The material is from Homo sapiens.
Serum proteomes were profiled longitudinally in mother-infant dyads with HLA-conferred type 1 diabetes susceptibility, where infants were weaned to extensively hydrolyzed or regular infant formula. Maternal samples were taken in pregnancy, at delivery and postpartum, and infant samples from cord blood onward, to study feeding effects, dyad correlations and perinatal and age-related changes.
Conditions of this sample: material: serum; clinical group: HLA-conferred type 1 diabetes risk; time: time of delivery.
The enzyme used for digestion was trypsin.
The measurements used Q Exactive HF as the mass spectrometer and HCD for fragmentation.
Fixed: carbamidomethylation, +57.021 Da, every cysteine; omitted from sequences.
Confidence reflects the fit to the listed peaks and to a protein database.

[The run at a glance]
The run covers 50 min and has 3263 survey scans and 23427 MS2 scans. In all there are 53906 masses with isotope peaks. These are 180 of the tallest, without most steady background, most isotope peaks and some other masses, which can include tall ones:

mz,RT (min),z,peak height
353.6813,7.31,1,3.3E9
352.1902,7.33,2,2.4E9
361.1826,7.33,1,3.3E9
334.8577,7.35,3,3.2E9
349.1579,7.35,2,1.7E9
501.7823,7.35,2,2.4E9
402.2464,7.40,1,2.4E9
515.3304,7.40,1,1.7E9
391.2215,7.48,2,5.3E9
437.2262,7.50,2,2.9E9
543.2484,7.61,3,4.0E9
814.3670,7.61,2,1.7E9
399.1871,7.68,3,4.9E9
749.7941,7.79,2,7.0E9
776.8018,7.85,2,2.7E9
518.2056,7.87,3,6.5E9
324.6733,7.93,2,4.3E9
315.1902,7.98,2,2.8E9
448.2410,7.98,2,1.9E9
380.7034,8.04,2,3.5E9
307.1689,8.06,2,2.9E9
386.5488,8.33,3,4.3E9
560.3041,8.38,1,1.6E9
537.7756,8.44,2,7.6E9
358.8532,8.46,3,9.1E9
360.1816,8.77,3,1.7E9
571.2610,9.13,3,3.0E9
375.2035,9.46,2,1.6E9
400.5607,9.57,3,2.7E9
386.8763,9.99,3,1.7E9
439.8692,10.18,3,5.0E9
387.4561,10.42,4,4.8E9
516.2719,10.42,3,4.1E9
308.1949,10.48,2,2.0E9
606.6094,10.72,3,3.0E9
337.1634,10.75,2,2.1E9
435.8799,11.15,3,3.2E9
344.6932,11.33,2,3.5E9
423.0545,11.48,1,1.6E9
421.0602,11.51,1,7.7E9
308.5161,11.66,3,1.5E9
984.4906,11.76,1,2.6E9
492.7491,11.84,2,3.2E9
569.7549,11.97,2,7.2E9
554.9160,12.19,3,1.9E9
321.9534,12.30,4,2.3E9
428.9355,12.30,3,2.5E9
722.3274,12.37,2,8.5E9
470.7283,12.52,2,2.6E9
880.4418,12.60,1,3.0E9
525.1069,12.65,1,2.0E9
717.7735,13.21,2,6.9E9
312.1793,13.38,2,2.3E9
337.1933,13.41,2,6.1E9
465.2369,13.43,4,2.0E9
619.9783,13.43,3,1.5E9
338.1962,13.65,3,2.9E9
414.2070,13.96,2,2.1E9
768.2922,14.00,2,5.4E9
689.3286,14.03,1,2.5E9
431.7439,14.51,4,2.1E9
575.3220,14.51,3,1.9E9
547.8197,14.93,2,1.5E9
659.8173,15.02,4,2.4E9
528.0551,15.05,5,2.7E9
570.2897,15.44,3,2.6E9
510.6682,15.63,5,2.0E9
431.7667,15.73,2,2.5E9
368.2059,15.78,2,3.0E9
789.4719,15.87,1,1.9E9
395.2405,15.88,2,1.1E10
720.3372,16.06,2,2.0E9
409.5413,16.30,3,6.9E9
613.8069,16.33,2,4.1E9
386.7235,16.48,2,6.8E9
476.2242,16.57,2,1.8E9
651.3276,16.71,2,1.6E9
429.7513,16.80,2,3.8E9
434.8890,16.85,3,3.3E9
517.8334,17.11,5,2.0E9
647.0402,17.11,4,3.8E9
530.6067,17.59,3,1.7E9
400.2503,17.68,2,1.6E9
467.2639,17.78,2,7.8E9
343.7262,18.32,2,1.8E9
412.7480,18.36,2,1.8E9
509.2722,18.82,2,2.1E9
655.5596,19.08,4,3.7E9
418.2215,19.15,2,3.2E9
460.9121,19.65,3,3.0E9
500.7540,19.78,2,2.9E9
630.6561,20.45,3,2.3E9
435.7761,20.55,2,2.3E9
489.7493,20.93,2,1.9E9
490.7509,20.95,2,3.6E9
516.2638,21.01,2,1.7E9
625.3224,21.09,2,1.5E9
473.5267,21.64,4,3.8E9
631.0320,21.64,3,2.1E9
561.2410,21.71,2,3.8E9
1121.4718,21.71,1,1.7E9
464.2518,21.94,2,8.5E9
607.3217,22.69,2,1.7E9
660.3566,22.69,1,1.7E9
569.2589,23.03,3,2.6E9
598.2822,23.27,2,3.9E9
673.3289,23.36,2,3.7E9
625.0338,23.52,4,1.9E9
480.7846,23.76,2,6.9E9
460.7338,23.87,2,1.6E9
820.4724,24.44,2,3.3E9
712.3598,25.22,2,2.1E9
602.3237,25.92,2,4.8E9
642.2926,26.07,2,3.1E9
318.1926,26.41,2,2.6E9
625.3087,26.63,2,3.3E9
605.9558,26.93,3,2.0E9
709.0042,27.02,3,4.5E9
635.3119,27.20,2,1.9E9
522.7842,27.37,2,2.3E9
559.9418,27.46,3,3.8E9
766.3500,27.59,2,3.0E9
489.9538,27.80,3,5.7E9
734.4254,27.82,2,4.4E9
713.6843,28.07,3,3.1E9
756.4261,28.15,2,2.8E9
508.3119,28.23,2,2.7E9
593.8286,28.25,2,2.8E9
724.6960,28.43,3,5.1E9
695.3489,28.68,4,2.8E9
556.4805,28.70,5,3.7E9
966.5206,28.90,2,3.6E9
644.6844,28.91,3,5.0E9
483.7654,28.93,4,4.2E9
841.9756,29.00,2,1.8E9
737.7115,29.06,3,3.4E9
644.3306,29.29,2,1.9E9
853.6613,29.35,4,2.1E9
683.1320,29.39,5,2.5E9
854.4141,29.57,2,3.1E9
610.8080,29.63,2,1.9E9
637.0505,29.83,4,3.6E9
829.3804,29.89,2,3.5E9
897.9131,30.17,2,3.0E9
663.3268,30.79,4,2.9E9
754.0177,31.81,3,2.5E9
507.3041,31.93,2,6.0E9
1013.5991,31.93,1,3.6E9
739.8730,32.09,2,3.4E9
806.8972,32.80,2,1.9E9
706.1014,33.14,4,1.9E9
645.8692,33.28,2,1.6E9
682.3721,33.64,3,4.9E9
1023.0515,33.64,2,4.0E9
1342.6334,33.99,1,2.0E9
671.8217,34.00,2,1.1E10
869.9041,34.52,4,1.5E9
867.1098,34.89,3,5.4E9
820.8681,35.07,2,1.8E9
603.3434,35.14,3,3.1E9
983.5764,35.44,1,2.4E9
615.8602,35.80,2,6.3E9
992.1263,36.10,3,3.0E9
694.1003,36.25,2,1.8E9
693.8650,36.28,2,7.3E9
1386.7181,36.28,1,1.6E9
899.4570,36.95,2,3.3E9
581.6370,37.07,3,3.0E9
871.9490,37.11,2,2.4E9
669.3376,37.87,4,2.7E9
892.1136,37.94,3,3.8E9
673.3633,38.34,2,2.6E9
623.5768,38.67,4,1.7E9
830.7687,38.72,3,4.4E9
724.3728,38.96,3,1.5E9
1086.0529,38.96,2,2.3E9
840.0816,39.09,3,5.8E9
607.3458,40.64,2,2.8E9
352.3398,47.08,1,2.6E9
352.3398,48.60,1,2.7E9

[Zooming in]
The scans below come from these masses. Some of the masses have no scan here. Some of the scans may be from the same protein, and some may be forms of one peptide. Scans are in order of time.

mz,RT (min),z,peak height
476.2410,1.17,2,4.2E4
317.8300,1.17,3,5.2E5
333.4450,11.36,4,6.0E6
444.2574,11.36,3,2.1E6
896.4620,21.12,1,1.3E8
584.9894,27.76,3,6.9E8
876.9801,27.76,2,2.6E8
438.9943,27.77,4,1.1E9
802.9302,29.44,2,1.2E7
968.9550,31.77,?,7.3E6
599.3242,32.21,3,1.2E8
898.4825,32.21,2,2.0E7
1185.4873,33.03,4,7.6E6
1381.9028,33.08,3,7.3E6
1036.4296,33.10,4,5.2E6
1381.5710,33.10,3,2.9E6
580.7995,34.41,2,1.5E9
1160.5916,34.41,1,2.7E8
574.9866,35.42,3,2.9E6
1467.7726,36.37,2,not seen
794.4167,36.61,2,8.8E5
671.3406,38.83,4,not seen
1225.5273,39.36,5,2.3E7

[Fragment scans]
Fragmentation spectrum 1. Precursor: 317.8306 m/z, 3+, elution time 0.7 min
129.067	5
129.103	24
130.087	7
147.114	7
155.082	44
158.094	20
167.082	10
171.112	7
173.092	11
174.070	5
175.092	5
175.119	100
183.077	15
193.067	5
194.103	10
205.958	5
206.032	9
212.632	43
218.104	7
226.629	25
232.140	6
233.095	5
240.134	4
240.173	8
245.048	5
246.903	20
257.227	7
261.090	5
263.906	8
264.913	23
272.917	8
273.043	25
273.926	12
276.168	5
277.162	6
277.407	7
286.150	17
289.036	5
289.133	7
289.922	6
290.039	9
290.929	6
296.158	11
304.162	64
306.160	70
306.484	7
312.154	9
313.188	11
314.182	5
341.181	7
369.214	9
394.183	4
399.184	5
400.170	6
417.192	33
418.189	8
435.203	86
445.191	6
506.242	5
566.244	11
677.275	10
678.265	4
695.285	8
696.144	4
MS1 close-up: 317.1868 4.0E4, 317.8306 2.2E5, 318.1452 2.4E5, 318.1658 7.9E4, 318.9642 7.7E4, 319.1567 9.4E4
Candidate peptides:
#1 KKEMEMR - very strong, 99%
Fragment annotation:
129.103: b2++
158.094: y1-NH3
175.119: y1
218.104: y3++
233.095: EM-CO internal
240.173: b2-NH3
261.090: EM internal
289.133: y2-NH3
306.160: y2
312.154: precursor-NH3+++
369.214: b3-NH3
417.192: y3-H2O
435.203: y3
566.244: y4
677.275: y5-H2O
678.265: y5-NH3
695.285: y5

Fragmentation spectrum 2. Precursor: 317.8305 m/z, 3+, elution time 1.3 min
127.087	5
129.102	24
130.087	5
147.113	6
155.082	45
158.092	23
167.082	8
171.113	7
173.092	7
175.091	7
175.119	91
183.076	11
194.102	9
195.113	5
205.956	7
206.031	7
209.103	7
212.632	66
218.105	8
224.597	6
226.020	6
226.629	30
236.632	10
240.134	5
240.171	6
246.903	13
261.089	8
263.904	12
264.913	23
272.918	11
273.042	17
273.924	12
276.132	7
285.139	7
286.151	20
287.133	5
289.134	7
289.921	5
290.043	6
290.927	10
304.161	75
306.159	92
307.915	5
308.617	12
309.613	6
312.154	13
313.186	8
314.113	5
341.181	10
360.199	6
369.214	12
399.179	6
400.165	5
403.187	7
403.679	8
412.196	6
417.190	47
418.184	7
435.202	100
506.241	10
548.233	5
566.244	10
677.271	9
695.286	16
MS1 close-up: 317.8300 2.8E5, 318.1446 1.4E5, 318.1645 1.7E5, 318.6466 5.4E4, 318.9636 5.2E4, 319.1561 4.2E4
Same precursor as scan 1. Recurring here: scan 1's b2++, y1, y2, y3, y3++, y4 and y5.
Candidate peptides:
#1 KKEMEMR - very strong, 99%
Fragment annotation:
129.102: b2++
158.092: y1-NH3
175.119: y1
218.105: y3++
240.171: b2-NH3
261.089: EM internal
289.134: y2-NH3
306.159: y2
312.154: precursor-NH3+++
369.214: b3-NH3
403.187: y6-H2O++
403.679: y6-NH3++
412.196: y6++
417.190: y3-H2O
435.202: y3
548.233: y4-H2O
566.244: y4
677.271: y5-H2O
695.286: y5

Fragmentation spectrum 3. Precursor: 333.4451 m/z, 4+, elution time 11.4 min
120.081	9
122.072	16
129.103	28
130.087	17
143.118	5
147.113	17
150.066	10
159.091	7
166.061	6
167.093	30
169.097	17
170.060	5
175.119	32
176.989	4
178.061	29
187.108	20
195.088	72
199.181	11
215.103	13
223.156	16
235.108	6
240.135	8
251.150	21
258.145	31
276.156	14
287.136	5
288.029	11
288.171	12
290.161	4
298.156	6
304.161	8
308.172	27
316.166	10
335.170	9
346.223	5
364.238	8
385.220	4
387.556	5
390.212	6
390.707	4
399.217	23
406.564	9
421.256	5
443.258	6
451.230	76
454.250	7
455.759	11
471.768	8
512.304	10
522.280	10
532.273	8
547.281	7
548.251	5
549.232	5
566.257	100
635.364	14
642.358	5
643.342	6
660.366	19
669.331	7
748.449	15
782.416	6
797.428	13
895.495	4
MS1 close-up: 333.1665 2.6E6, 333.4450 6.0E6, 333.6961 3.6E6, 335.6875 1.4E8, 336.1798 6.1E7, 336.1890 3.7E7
Candidate peptides:
#1 LGHLLHIRDEK - very strong, 99%
Fragment annotation:
129.103: y1-H2O
130.087: y1-NH3
143.118: a2
147.113: y1
258.145: y2-H2O
276.156: y2
290.161: b3-H2O
308.172: b3
364.238: HLL internal
385.220: IRD internal
387.556: y9+++
390.212: y6-H2O++
390.707: y6-NH3++
399.217: y6++
406.564: y10+++
421.256: b4
455.759: y7++
512.304: y8++
522.280: HIRD internal
547.281: y4
642.358: y5-H2O
643.342: y5-NH3
660.366: y5
797.428: y6

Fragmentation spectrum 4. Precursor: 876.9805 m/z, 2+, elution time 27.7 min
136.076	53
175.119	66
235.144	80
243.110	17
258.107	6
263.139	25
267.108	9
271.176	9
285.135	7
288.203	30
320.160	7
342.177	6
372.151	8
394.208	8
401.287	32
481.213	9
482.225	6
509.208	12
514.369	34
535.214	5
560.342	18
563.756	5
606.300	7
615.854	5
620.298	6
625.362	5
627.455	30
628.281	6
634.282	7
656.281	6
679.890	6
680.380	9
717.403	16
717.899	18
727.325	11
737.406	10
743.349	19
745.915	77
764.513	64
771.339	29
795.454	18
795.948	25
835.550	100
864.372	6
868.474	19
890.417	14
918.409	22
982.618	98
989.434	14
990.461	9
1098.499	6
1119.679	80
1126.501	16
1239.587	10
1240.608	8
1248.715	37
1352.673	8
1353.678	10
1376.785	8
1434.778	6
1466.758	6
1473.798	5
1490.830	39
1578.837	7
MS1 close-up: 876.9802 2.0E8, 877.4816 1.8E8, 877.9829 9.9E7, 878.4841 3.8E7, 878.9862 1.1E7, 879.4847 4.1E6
Candidate peptides:
#1 YVGGQEHFAHLLILR - very strong, 99%
Fragment annotation:
136.076: imm(Y)
175.119: y1
235.144: a2
243.110: GGQ internal
258.107: QE internal
263.139: b2
267.108: EH internal
271.176: y2-NH3
285.135: HF internal
288.203: y2
320.160: b3
342.177: VGGQ internal
372.151: GGQE internal
401.287: y3
514.369: y4
560.342: y9++
563.756: b10++
615.854: y10-H2O++
620.298: b11++
627.455: y5
634.282: b6
679.890: y11-H2O++
680.380: y11-NH3++
717.403: y12++
717.899: y12++ M+1
737.406: y13-NH3++
743.349: a7
745.915: y13++
764.513: y6
771.339: b7
795.454: y14++
795.948: y14++ M+1
835.550: y7
868.474: precursor-NH3++
890.417: a8
918.409: b8
982.618: y8
1119.679: y9
1126.501: b10
1239.587: b11
1248.715: y10
1352.673: b12
1353.678: b12 M+1
1376.785: y11
1473.798: y13-NH3
1490.830: y13
1578.837: b14

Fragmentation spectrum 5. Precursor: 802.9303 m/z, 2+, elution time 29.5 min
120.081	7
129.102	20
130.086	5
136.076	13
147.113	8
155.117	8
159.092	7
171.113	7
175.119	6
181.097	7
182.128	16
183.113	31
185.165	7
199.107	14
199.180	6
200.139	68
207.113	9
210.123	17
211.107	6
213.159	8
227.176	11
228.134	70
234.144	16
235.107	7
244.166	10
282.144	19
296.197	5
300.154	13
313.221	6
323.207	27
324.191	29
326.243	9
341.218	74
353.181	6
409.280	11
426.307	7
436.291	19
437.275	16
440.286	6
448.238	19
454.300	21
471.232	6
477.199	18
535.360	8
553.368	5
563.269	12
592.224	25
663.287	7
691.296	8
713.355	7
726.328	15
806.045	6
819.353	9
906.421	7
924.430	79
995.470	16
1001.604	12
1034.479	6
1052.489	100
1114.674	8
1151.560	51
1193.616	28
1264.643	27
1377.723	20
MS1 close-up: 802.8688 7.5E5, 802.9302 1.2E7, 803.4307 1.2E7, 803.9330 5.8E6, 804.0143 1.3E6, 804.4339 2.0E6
Candidate peptides:
#1 QVLLVGAPTYDDVSK - very strong, 99%
Fragment annotation:
129.102: y1-H2O
130.086: y1-NH3
136.076: imm(Y)
147.113: y1
171.113: PT-CO internal
181.097: PT-H2O internal
185.165: VL-CO internal
199.107: PT internal
199.180: LL-CO internal
200.139: a2
210.123: b2-H2O
211.107: b2-NH3
213.159: VL internal
227.176: LL internal
228.134: b2
234.144: y2
313.221: a3
323.207: b3-H2O
324.191: b3-NH3
326.243: VLL internal
341.218: b3
426.307: a4
436.291: b4-H2O
437.275: b4-NH3
448.238: y4
454.300: b4
477.199: PTYD internal
535.360: b5-H2O
553.368: b5
563.269: y5
592.224: PTYDD internal
691.296: PTYDDV internal
726.328: y6
906.421: y8-H2O
924.430: y8
995.470: y9
1034.479: y10-H2O
1052.489: y10
1151.560: y11
1264.643: y12
1377.723: y13

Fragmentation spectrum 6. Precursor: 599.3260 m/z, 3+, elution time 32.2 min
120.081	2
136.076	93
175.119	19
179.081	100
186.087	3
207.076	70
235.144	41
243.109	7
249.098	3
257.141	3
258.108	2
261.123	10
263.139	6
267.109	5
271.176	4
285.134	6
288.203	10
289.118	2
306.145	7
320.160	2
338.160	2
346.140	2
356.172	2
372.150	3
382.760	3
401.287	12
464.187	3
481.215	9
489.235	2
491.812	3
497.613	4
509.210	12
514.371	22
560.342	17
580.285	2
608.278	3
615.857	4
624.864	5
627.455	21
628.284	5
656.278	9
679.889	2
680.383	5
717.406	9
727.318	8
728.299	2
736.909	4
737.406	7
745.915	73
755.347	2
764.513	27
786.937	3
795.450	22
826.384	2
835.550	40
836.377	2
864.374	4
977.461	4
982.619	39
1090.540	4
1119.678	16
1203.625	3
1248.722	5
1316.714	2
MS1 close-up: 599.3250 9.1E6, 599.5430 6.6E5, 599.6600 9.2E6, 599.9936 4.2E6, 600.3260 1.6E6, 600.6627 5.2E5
Relative to scan 4, the neutral mass is about 43.01 Da heavier. Shared peaks include scan 4's y7, y8, y9, y9++, y10, y12++, y13++ and y14++. Moved by the same mass: that scan's b2 to 306.145.
Candidate peptides:
#1 [+43.0058]-YVGGQEHFAHLLILR - strong, 85%
#2 other - very weak, 15%
Fragment annotation:
120.081: imm(F)
136.076: imm(Y)
175.119: y1
179.081: a1
186.087: GQ internal
207.076: b1
243.109: GGQ internal
249.098: EH-H2O internal
257.141: HF-CO internal
258.108: QE internal
267.109: EH internal
271.176: y2-NH3
285.134: HF internal
288.203: y2
306.145: b2
356.172: HFA internal
372.150: GGQE internal
382.760: y6++
401.287: y3
481.215: b8++
491.812: y8++
497.613: y13+++
514.371: y4
560.342: y9++
615.857: y10-H2O++
624.864: y10++
627.455: y5
679.889: y11-H2O++
680.383: y11-NH3++
717.406: y12++
736.909: y13-H2O++
737.406: y13-NH3++
745.915: y13++
764.513: y6
786.937: y14-NH3++
795.450: y14++
835.550: y7
982.619: y8
1119.678: y9
1248.722: y10

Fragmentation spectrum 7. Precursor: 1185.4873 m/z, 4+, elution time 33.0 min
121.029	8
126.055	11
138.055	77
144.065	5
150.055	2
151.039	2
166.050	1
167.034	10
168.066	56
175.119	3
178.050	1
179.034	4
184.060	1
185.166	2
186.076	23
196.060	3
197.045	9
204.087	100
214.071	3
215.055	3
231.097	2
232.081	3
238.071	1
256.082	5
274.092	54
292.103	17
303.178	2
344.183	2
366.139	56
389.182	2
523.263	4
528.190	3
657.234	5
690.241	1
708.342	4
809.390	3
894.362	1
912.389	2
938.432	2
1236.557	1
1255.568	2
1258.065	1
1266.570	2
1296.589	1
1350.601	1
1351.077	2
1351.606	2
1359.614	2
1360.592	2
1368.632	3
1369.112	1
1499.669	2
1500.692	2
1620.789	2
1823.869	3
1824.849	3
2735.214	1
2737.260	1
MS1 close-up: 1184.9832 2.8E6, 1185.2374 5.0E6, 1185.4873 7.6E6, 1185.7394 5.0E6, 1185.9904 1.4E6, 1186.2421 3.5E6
Candidate peptides:
#1 TELFSSSCPGGIMLN[+2204.7724]ETGQGYQR picked at isotope +2 - strong, 90%
Fragment annotation:
138.055: ox HexNAc fragment
144.065: ox HexNAc fragment
168.066: ox HexNAc-2H2O
175.119: y1
186.076: ox HexNAc-H2O
204.087: ox HexNAc
231.097: b2
274.092: ox NeuAc-H2O
292.103: ox NeuAc
303.178: y2
344.183: b3
366.139: ox HexHexNAc
523.263: y4
528.190: ox Hex2HexNAc
657.234: ox HexHexNAcNeuAc
708.342: y6
809.390: y7
894.362: b8-H2O
938.432: y8
1236.557: b12
1266.570: Y0++
1296.589: y11
1620.789: y15
2735.214: Y1

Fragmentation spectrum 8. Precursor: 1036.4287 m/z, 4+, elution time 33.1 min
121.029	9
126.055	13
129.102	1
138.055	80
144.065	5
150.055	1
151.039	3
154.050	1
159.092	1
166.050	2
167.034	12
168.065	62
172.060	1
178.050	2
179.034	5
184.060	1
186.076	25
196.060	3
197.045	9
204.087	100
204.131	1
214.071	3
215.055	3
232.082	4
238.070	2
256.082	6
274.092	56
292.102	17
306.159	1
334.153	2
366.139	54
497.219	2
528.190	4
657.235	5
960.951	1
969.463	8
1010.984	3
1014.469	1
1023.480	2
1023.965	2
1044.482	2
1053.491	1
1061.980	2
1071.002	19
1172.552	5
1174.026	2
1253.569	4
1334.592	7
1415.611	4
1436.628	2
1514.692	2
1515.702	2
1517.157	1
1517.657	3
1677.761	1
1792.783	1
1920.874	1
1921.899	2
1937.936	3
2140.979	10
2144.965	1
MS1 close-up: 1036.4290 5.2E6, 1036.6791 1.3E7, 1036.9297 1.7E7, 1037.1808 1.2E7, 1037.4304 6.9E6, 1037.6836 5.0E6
Candidate peptides:
#1 WFYIASAFRNEEYN[+2204.7724]K - strong, 90%
Fragment annotation:
129.102: y1-H2O
138.055: ox HexNAc fragment
144.065: ox HexNAc fragment
159.092: imm(W)
168.065: ox HexNAc-2H2O
186.076: ox HexNAc-H2O
204.087: ox HexNAc
274.092: ox NeuAc-H2O
292.102: ox NeuAc
306.159: a2
334.153: b2
366.139: ox HexHexNAc
497.219: b3
528.190: ox Hex2HexNAc
657.235: ox HexHexNAcNeuAc
969.463: Y0++
1071.002: Y1++
1172.552: Y2++
1253.569: Y3++
1334.592: Y4++
1415.611: Y5++
1514.692: b12
1515.702: b12 M+1
1677.761: b13
1937.936: Y0
2140.979: Y1

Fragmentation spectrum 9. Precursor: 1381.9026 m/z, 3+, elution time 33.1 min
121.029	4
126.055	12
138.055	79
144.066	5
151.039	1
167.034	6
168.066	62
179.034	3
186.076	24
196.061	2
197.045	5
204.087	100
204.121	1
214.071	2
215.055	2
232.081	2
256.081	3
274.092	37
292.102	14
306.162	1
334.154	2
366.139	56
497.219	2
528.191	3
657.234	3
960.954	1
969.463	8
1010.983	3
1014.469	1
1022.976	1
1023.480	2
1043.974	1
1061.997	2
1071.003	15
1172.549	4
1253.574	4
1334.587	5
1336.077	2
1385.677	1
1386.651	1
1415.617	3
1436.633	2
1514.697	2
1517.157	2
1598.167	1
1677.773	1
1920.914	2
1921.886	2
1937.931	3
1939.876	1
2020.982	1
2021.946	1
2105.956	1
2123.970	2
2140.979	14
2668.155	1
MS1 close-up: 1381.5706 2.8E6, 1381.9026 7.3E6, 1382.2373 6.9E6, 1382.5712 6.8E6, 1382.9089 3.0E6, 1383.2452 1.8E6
Candidate peptides:
#1 WFYIASAFRNEEYN[+2204.7724]K picked at isotope +1 - strong, 90%
Fragment annotation:
138.055: ox HexNAc fragment
144.066: ox HexNAc fragment
168.066: ox HexNAc-2H2O
186.076: ox HexNAc-H2O
204.087: ox HexNAc
274.092: ox NeuAc-H2O
292.102: ox NeuAc
306.162: a2
334.154: b2
366.139: ox HexHexNAc
497.219: b3
528.191: ox Hex2HexNAc
657.234: ox HexHexNAcNeuAc
969.463: Y0++
1071.003: Y1++
1172.549: Y2++
1253.574: Y3++
1334.587: Y4++
1385.677: b11
1415.617: Y5++
1514.697: b12
1677.773: b13
1937.931: Y0
2140.979: Y1
2668.155: Y4

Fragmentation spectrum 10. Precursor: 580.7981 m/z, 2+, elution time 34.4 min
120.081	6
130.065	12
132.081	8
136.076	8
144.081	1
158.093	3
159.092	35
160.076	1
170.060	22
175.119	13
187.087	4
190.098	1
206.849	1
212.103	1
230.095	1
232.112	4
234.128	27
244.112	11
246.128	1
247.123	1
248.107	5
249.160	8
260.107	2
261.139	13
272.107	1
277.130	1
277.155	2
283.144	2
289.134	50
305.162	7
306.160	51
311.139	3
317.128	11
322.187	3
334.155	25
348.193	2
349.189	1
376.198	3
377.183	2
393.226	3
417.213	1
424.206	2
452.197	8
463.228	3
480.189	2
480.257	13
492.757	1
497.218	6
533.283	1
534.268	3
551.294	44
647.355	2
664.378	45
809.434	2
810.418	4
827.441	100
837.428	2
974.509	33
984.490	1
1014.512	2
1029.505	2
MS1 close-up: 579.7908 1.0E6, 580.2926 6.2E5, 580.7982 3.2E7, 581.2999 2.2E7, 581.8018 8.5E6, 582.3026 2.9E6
Candidate peptides:
#1 WFYIASAFR - very strong, 99%
Fragment annotation:
120.081: imm(F)
136.076: imm(Y)
158.093: y1-NH3
159.092: imm(W)
175.119: y1
249.160: YI-CO internal
277.155: YI internal
283.144: FY-CO internal
305.162: y2-NH3
306.160: a2
311.139: FY internal
322.187: y2
334.155: b2
348.193: YIA internal
376.198: y3-NH3
377.183: ASAF internal
393.226: y3
463.228: y4-NH3
480.257: y4
497.218: b3
533.283: y5-H2O
534.268: y5-NH3
551.294: y5
647.355: y6-NH3
664.378: y6
809.434: y7-H2O
810.418: y7-NH3
827.441: y7
974.509: y8

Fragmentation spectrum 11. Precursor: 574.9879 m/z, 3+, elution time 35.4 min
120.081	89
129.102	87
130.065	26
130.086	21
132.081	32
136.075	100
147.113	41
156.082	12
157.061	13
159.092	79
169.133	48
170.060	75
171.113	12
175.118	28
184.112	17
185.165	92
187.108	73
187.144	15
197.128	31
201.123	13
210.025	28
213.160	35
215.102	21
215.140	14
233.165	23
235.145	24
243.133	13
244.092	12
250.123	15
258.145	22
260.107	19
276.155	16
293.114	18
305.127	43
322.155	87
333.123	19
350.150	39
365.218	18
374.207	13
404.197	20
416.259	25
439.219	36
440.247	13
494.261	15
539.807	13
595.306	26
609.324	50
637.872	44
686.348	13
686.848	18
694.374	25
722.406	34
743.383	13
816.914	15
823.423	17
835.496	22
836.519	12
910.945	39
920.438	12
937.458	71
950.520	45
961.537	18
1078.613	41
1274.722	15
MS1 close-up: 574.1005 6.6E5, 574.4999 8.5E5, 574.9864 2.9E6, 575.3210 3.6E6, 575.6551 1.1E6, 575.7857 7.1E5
Candidate peptides:
#1 WYVPVKDLLGIYEK - very strong, 99%
Fragment annotation:
129.102: y1-H2O
130.086: y1-NH3
136.075: imm(Y)
147.113: y1
159.092: imm(W)
258.145: y2-H2O
276.155: y2
322.155: a2
350.150: b2
439.219: y3
440.247: PVKD internal
539.807: y9++
609.324: y5
637.872: y11++
722.406: y6
835.496: y7
950.520: y8
1078.613: y9

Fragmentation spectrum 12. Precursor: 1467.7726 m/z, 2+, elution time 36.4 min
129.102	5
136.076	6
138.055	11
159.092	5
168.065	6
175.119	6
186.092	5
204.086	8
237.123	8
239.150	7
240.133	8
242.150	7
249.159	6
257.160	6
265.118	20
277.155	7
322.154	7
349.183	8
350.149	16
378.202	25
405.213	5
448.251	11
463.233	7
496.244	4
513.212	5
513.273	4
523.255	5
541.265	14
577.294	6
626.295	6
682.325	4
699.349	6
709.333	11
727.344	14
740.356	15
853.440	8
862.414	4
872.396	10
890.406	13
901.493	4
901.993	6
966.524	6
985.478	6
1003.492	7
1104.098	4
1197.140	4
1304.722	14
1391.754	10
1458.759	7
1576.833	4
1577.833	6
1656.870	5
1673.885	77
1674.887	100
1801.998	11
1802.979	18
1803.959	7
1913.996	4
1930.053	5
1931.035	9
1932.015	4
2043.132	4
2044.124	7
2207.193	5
Candidate peptides:
#1 TYLYWYLQKPGQSPQLLIYEVSSR picked at isotope +2 - very strong, 98%
Fragment annotation:
136.076: imm(Y)
159.092: imm(W)
175.119: y1
237.123: a2
242.150: LQ internal
249.159: YL-CO internal
257.160: QK internal
265.118: b2
277.155: YL internal
322.154: YW-CO internal
349.183: y3
350.149: YW internal
378.202: b3
405.213: YLQ internal
448.251: y4
463.233: LYW internal
513.212: YWY internal
513.273: a4
523.255: b4-H2O
541.265: b4
577.294: y5
626.295: YLYW internal
699.349: a5
709.333: b5-H2O
727.344: b5
740.356: y6
853.440: y7
862.414: a6
872.396: b6-H2O
890.406: b6
901.493: y16++
901.993: y16++ M+1
966.524: y8
985.478: b7-H2O
1003.492: b7
1304.722: y11
1391.754: y12
1576.833: y14
1577.833: y14 M+1
1656.870: y15-NH3
1673.885: y15
1674.887: y15 M+1
1930.053: y17
2043.132: y18
2044.124: y18 M+1

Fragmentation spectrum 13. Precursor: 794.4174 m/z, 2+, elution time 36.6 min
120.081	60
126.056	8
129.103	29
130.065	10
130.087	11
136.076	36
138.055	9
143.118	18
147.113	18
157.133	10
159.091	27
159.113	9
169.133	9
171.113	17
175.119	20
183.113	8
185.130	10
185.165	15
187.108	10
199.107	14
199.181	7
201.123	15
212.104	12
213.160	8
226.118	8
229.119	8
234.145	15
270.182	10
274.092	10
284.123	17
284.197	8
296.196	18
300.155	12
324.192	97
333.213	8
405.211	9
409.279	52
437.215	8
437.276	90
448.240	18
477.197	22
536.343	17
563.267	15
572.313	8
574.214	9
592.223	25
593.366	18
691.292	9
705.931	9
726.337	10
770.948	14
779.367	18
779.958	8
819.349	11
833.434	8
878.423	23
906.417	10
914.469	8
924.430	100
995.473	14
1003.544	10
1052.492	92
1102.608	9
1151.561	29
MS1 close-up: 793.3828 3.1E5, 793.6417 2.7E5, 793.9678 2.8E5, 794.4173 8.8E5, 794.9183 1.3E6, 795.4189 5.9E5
Against scan 5, the neutral mass is about 17.03 Da lighter. Shared peaks include scan 5's y2, y4, y5, y6, y8, y9, y10 and y11. Shifted by that mass: that scan's b3 to 324.192, b4 to 437.276, b5 to 536.343.
Candidate peptides:
#1 [-17.0265]-QVLLVGAPTYDDVSK - very strong, 99%
Fragment annotation:
129.103: y1-H2O
130.087: y1-NH3
136.076: imm(Y)
147.113: y1
159.113: VS-CO internal
171.113: PT-CO internal
183.113: a2
185.165: VL-CO internal
187.108: VS internal
199.107: PT internal
213.160: VL internal
226.118: GAP internal
234.145: y2
270.182: LVG internal
296.196: a3
324.192: b3
333.213: y3
409.279: a4
437.276: b4
448.240: y4
477.197: PTYD internal
536.343: b5
563.267: y5
592.223: PTYDD internal
593.366: b6
691.292: PTYDDV internal
726.337: y6
906.417: y8-H2O
924.430: y8
995.473: y9
1052.492: y10
1151.561: y11

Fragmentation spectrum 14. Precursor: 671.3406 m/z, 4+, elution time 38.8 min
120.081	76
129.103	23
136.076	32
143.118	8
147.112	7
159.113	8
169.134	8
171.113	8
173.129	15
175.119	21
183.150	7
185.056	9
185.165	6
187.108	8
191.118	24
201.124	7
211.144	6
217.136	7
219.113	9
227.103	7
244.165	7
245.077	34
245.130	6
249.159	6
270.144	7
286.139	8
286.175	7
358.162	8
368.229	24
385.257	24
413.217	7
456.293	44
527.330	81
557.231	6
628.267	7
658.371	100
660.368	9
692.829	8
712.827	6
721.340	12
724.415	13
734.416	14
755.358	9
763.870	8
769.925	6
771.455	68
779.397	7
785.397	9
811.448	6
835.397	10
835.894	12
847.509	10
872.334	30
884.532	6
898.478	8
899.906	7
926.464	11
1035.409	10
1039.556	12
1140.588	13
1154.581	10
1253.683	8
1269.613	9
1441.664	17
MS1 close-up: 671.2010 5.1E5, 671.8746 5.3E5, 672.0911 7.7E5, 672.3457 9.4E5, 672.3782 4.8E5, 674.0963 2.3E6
Candidate peptides:
#1 FGGVLHLSDLDDDGLDEIIMAAPLR - very strong, 99%
Fragment annotation:
120.081: imm(F)
143.118: GL-CO internal
171.113: GL internal
173.129: LS-CO internal
175.119: y1
183.150: PL-CO internal
201.124: LS internal
211.144: PL internal
217.136: IM-CO internal
245.077: DE internal
245.130: IM internal
286.139: DGL internal
358.162: LDE internal
368.229: y3-NH3
385.257: y3
456.293: y4
527.330: y5
658.371: y6
692.829: b13++
721.340: b14++
724.415: b7
771.455: y7
811.448: b8
835.397: b16++
835.894: b16++ M+1
884.532: y8
898.478: a9
899.906: b17++
926.464: b9
1039.556: b10
1154.581: b11
1269.613: b12
1441.664: b14

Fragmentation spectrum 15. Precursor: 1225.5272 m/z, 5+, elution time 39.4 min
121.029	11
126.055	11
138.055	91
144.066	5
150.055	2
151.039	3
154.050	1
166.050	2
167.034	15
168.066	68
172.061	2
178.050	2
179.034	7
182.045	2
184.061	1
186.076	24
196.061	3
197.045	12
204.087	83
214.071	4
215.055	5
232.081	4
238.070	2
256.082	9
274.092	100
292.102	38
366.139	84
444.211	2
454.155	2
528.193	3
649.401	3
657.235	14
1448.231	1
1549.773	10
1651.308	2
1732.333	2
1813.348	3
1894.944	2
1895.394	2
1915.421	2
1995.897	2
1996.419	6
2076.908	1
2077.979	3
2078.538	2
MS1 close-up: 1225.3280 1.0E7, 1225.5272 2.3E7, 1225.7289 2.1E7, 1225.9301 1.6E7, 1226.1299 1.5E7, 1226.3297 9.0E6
Candidate peptides: not identified

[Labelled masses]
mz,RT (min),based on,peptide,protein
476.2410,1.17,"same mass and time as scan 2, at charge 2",KKEMEMR,CPN1
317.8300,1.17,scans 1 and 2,KKEMEMR,CPN1
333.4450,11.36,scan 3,LGHLLHIRDEK,GPLD1
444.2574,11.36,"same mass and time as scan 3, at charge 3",LGHLLHIRDEK,GPLD1
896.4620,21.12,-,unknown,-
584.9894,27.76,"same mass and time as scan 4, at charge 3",YVGGQEHFAHLLILR,ORM1
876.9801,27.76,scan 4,YVGGQEHFAHLLILR,ORM1
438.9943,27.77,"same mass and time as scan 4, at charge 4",YVGGQEHFAHLLILR,ORM1
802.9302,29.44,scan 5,QVLLVGAPTYDDVSK,GPLD1
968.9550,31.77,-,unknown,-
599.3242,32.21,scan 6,[+43.0058]-YVGGQEHFAHLLILR,ORM1
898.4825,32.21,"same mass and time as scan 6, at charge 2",[+43.0058]-YVGGQEHFAHLLILR,ORM1
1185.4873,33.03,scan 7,TELFSSSCPGGIMLN[+2204.7724]ETGQGYQR picked at isotope +2,APOM
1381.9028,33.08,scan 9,WFYIASAFRNEEYN[+2204.7724]K picked at isotope +1,ORM1 (or a close relative)
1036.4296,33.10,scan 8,WFYIASAFRNEEYN[+2204.7724]K,ORM1 (or a close relative)
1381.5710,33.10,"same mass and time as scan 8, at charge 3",WFYIASAFRNEEYN[+2204.7724]K,ORM1 (or a close relative)
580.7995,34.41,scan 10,WFYIASAFR,ORM1 (or a close relative)
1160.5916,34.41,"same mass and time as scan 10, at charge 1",WFYIASAFR,ORM1 (or a close relative)
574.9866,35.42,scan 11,WYVPVKDLLGIYEK,GPLD1
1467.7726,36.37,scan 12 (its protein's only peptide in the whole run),TYLYWYLQKPGQSPQLLIYEVSSR picked at isotope +2,IGKV2-29 (rests on one peptide)
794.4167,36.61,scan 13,[-17.0265]-QVLLVGAPTYDDVSK,GPLD1
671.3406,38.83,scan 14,FGGVLHLSDLDDDGLDEIIMAAPLR,GPLD1
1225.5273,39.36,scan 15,unknown,-

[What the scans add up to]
- Scans 3, 5, 11, 13 and 14: 4 peptides of Phosphatidylinositol-glycan-specific phospholipase D (GPLD1, P80108). These scans cover residues 182-195, 608-618, 664-678 and 718-742 of its 840 residues.
- Scans 4, 6, 8, 9 and 10: 3 peptides of Alpha-1-acid glycoprotein 1 (ORM1, P02763). These scans cover residues 43-57 and 109-123 of its 201 residues. 2 of the peptides could also come from a close relative.